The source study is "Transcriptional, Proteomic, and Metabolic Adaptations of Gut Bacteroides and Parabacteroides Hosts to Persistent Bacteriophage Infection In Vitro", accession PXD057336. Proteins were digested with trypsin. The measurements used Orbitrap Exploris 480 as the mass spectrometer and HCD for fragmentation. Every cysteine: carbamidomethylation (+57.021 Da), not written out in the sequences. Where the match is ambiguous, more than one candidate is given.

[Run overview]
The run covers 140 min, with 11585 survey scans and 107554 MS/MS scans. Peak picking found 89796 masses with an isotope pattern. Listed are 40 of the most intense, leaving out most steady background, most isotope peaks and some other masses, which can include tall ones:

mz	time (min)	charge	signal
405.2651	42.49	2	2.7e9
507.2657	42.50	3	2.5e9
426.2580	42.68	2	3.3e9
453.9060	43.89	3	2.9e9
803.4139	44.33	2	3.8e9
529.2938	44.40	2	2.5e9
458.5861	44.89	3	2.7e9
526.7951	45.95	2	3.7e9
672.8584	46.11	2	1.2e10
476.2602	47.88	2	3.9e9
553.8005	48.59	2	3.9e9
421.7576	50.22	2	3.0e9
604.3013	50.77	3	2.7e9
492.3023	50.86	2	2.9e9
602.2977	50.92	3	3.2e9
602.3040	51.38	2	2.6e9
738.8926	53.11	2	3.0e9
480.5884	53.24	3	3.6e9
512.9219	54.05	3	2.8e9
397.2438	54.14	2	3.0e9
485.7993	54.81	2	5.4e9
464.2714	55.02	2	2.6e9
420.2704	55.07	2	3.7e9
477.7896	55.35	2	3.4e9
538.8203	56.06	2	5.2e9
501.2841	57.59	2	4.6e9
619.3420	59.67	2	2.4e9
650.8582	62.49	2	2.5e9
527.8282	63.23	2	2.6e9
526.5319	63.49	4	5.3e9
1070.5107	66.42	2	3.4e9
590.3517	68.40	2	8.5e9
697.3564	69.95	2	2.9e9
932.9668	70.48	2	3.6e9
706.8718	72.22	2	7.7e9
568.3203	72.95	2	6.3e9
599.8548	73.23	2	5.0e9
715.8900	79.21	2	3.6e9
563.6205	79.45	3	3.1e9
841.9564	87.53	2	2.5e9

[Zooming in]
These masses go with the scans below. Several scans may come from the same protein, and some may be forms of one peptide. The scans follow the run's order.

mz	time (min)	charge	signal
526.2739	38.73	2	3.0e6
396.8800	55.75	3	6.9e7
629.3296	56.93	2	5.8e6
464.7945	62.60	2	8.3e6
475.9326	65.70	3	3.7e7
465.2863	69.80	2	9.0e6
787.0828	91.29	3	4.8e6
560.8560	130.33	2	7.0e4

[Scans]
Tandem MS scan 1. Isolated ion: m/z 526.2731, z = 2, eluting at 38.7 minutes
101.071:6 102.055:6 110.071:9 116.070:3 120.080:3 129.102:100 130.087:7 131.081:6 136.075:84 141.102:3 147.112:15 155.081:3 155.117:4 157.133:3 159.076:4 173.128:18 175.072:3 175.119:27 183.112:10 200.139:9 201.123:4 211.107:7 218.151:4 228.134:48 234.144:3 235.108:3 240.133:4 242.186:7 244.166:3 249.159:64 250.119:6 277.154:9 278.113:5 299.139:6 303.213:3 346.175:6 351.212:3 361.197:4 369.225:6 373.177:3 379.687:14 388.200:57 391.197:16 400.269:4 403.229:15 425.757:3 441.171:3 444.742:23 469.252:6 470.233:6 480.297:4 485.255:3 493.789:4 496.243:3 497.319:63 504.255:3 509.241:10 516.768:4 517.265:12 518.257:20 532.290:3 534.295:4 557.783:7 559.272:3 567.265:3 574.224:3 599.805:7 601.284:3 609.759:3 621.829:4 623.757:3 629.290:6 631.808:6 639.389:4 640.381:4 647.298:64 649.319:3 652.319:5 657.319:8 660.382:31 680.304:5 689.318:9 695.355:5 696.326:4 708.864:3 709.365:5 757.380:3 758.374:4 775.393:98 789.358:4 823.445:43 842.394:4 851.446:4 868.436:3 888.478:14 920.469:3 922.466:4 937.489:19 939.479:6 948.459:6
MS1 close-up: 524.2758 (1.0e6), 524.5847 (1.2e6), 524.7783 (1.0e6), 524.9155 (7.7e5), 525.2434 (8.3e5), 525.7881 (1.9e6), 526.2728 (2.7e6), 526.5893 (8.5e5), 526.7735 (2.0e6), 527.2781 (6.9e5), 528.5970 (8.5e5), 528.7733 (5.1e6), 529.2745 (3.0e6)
Proposed sequence: YLKEDLDR - 99%
Source protein: RagB/SusD family nutrient uptake outer membrane protein (DWX27_19090, A0AAQ0RRI1, Bacteroides intestinalis)
Fragment ions: [(102.055, "imm E"), (136.075, "imm Y"), (175.119, "y1"), (242.186, "int. LK"), (249.159, "a2"), (277.154, "b2"), (379.687, "y6-NH3^2"), (388.200, "y6^2"), (403.229, "y3"), (444.742, "y7^2"), (517.265, "prec-H2O^2"), (518.257, "y4"), (534.295, "b4"), (629.290, "y5-H2O"), (647.298, "y5"), (649.319, "b5"), (757.380, "y6-H2O"), (758.374, "y6-NH3"), (775.393, "y6"), (888.478, "y7")]

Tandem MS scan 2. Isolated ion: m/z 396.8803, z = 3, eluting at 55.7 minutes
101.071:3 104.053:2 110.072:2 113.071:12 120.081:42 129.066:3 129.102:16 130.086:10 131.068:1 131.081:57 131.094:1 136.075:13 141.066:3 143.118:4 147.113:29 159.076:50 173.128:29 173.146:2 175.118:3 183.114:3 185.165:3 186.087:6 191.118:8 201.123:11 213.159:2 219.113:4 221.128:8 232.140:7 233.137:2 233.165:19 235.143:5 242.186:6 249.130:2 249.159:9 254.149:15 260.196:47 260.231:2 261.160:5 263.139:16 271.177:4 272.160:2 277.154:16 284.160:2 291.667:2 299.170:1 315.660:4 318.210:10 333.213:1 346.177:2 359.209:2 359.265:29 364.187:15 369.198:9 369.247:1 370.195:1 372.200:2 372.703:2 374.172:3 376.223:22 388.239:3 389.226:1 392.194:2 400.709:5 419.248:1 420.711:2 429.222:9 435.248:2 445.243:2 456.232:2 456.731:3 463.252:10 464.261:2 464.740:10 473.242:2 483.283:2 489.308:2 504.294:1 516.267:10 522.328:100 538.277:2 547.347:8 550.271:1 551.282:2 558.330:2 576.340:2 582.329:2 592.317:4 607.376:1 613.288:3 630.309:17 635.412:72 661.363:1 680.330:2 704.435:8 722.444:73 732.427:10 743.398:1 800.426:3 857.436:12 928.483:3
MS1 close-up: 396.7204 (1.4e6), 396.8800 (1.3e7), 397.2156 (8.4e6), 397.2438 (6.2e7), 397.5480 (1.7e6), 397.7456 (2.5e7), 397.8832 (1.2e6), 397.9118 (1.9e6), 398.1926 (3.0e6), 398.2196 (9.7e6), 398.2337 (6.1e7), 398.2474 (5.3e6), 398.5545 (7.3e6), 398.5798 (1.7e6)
Proposed sequence: FLAGFTEYLK - 95%
Source protein: Tyr recombinase domain-containing protein (B5E52_02905, A0A1Y4VVU0, Bacteroides xylanisolvens)
Fragment ions: [(120.081, "imm F"), (129.102, "y1-H2O"), (130.086, "y1-NH3"), (136.075, "imm Y"), (147.113, "y1"), (233.165, "a2"), (242.186, "y2-H2O"), (260.196, "y2"), (261.160, "b2"), (392.194, "y6-NH3^2"), (400.709, "y6^2"), (420.711, "y7-NH3^2"), (429.222, "y7^2"), (456.232, "y8-NH3^2"), (456.731, "y8-NH3^2 M+1"), (464.740, "y8^2"), (800.426, "y6"), (857.436, "y7"), (928.483, "y8")]
Probably mixed in: ASIYVLK, 2+, precursor 397.24. Ions: b2 159.076, b3 272.160, y3 359.265, y4 522.328, y5 635.412, y6 722.444

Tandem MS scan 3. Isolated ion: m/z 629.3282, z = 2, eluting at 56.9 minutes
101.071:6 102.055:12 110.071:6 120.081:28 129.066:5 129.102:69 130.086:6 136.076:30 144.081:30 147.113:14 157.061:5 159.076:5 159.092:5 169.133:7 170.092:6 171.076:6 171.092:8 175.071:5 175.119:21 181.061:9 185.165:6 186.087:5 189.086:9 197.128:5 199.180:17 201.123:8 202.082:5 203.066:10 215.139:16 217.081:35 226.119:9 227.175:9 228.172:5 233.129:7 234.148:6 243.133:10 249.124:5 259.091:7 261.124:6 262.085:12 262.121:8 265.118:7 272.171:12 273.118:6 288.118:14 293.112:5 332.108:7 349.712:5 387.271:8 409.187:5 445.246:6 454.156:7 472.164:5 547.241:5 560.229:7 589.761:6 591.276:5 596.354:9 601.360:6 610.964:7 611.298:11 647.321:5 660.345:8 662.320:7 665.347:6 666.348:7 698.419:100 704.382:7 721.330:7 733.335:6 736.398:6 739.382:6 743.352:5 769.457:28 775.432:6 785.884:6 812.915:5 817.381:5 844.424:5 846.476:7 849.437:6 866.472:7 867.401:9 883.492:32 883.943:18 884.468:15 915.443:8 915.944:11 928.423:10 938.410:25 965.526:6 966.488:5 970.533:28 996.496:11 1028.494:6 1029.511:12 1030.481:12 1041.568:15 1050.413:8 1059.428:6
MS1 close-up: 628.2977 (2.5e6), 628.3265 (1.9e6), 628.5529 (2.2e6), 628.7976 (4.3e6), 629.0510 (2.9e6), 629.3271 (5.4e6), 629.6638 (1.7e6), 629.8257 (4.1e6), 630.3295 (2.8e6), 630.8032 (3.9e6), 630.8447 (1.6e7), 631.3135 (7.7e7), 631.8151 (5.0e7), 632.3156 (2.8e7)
Proposed sequence: TDASNAPVDLVR - 99%
Source protein: RagB/SusD family nutrient uptake outer membrane protein (DWX27_19090, A0AAQ0RRI1, Bacteroides intestinalis)
Fragment ions: [(175.119, "y1"), (189.086, "a2"), (217.081, "b2"), (273.118, "int. ASN"), (288.118, "b3"), (349.712, "y6^2"), (387.271, "y3"), (472.164, "b5-NH3"), (560.229, "b6"), (601.360, "y5"), (698.419, "y6"), (769.457, "y7"), (866.472, "y8-NH3"), (883.492, "y8"), (970.533, "y9"), (1041.568, "y10")]

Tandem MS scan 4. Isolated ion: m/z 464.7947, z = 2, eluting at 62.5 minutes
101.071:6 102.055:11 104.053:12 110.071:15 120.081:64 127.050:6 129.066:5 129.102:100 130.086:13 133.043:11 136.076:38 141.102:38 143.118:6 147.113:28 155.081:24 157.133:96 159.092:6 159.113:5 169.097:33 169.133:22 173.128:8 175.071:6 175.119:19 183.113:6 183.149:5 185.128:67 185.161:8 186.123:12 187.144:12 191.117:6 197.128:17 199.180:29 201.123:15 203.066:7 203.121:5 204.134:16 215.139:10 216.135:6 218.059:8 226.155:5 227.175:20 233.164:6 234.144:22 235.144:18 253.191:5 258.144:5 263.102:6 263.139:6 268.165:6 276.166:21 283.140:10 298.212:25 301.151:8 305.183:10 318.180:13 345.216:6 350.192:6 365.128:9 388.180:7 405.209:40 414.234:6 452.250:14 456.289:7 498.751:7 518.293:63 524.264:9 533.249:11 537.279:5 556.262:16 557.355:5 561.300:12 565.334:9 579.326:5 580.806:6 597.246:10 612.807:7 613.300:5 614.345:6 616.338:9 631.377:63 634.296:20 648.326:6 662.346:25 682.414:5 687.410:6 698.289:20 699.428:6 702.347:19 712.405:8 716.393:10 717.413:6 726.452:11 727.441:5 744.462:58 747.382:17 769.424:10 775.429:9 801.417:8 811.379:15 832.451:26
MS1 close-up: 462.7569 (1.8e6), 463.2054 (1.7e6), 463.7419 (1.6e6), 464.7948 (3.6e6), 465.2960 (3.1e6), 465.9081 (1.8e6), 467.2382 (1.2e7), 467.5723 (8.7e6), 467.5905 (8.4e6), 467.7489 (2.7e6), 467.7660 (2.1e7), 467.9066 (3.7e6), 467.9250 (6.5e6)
Proposed sequence: ALLLISNGK - 99%
Source protein: Iron-containing alcohol dehydrogenase (DWZ95_19045, A0A415N0I6, Bacteroides intestinalis)
Fragment ions: [(129.102, "y1-H2O"), (130.086, "y1-NH3"), (147.113, "y1"), (157.133, "a2"), (185.128, "b2"), (186.123, "y2-H2O"), (204.134, "y2"), (298.212, "b3"), (301.151, "y3-NH3"), (318.180, "y3"), (388.180, "y4-NH3"), (405.209, "y4"), (518.293, "y5"), (614.345, "y6-NH3"), (631.377, "y6"), (726.452, "y7-H2O"), (727.441, "y7-NH3"), (744.462, "y7")]

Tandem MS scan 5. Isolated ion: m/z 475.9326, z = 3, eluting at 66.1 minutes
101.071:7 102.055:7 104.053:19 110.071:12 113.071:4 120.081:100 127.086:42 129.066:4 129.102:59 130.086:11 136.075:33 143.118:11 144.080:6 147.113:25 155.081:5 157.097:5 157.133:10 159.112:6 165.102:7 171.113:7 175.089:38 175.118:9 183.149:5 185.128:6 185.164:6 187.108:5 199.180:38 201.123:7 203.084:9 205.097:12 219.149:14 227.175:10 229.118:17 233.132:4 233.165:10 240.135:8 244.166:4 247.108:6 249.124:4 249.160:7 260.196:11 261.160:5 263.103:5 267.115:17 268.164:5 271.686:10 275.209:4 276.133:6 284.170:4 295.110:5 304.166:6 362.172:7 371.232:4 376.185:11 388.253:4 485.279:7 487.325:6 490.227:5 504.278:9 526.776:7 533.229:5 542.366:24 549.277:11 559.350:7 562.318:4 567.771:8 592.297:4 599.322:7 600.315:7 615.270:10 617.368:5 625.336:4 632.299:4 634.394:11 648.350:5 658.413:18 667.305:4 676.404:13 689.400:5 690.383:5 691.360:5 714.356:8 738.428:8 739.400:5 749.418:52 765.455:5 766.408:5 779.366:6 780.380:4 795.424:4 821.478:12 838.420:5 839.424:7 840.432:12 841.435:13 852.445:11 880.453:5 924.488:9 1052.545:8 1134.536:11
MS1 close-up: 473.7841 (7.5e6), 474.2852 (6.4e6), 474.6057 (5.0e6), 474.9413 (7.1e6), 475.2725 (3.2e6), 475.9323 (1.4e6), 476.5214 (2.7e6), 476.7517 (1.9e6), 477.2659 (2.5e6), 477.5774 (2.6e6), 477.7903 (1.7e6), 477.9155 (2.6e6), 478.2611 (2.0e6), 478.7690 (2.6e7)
Proposed sequence: ILFGAGELNNLHK - 99%
Source protein: Iron-containing alcohol dehydrogenase (DWZ95_19045, A0A415N0I6, Bacteroides intestinalis)
Fragment ions: [(102.055, "imm E"), (110.071, "imm H"), (120.081, "imm F"), (129.102, "y1-H2O"), (130.086, "y1-NH3"), (147.113, "y1"), (199.180, "a2"), (227.175, "b2"), (276.133, "int. FGA"), (284.170, "y2"), (526.776, "y10^2"), (600.315, "y11^2"), (625.336, "y5"), (738.428, "y6"), (924.488, "y8"), (1052.545, "y10")]
Probably mixed in: AMDFVQLK, 2+, precursor 476.25. Ions: b2 203.084, y2 260.196, y3 388.253, y4 487.325, y5 634.394, y6 749.418, y7 880.453

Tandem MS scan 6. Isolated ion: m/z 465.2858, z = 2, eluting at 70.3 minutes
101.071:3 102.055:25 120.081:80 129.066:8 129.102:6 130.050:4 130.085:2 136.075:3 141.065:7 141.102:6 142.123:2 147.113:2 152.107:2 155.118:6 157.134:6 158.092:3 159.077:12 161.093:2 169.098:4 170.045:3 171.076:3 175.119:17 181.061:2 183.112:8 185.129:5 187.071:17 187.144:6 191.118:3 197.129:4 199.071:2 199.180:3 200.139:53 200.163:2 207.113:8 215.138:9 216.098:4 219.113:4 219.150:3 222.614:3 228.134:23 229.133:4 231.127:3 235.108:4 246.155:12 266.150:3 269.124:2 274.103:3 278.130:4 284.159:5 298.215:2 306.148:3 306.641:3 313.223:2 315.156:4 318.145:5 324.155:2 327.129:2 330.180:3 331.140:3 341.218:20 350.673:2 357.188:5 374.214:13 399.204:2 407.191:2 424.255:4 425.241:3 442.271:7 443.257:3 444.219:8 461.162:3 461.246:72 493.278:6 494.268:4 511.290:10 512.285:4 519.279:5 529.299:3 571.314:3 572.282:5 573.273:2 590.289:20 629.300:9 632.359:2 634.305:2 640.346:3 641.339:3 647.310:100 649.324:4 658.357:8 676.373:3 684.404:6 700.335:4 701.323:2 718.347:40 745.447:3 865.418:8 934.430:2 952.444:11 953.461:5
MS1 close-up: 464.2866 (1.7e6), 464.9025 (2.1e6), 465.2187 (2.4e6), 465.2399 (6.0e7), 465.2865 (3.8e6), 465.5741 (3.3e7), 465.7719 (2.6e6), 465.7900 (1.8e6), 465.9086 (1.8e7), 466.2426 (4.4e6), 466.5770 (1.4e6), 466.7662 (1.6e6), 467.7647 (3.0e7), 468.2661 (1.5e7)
Proposed sequence: unidentified

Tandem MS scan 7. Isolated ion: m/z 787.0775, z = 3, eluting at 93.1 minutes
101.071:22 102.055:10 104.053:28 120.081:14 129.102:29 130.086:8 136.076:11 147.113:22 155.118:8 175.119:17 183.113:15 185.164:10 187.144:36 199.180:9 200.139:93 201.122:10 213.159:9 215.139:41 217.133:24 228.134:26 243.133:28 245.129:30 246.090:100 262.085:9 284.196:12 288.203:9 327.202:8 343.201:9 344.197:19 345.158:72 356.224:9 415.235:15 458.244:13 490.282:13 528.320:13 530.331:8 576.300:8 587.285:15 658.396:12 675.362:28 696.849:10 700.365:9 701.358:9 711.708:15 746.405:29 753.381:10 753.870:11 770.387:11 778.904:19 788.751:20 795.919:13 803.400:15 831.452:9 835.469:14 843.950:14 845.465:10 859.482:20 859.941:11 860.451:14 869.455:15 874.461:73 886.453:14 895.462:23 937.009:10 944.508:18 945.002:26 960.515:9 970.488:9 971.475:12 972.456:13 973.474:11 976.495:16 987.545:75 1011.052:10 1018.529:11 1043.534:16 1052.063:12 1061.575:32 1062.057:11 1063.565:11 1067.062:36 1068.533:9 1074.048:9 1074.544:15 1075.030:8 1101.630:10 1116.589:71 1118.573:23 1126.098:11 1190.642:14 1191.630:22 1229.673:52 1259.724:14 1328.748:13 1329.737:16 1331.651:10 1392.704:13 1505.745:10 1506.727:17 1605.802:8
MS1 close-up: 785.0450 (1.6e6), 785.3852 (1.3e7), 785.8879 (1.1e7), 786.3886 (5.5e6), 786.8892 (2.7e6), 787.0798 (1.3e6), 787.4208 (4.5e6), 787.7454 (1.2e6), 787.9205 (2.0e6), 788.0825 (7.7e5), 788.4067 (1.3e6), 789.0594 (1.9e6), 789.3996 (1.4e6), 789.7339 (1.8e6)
Proposed sequence: no reliable match
A peptide near this m/z would explain some peaks: MNVLELSEQEIIR, 2+, precursor 787.42. Ions: y1 175.119, b2 246.090, y2 288.203, b3 345.158, b4 458.244, y4 530.331, b5 587.285, b6 700.365, y7 874.461, y8 987.545, y9 1116.589, y10 1229.673, y11 1328.748

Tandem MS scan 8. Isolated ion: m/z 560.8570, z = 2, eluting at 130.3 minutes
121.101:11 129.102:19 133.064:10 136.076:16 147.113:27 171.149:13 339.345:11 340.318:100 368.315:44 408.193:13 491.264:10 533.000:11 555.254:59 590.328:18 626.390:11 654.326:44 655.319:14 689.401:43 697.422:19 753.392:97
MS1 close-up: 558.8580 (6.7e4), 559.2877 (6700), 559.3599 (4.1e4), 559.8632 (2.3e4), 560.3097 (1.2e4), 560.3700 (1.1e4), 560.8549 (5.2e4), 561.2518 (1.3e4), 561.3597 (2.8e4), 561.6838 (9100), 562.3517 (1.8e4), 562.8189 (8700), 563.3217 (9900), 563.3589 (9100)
Proposed sequence: no peptide assigned

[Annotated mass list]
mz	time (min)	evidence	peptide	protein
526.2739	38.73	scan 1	YLKEDLDR	RagB/SusD family nutrient uptake outer membrane protein (A0AAQ0RRI1)
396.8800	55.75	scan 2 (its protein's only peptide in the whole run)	FLAGFTEYLK	Tyr recombinase domain-containing protein (A0A1Y4VVU0) (rests on one peptide)
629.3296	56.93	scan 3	TDASNAPVDLVR	RagB/SusD family nutrient uptake outer membrane protein (A0AAQ0RRI1)
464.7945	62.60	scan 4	ALLLISNGK	Iron-containing alcohol dehydrogenase (A0A415N0I6)
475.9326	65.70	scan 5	ILFGAGELNNLHK	Iron-containing alcohol dehydrogenase (A0A415N0I6)
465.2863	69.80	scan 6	no label	-
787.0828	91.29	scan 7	no label	-
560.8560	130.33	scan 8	no label	-

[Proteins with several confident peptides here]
- Scans 1 and 3: 2 peptides of RagB/SusD family nutrient uptake outer membrane protein (DWX27_19090, A0AAQ0RRI1, Bacteroides intestinalis). These scans cover residues 90-101 and 197-204 of its 615 residues.
- Scans 4 and 5: 2 peptides of Iron-containing alcohol dehydrogenase (DWZ95_19045, A0A415N0I6, Bacteroides intestinalis). These scans cover residues 15-27 and 35-43 of its 393 residues.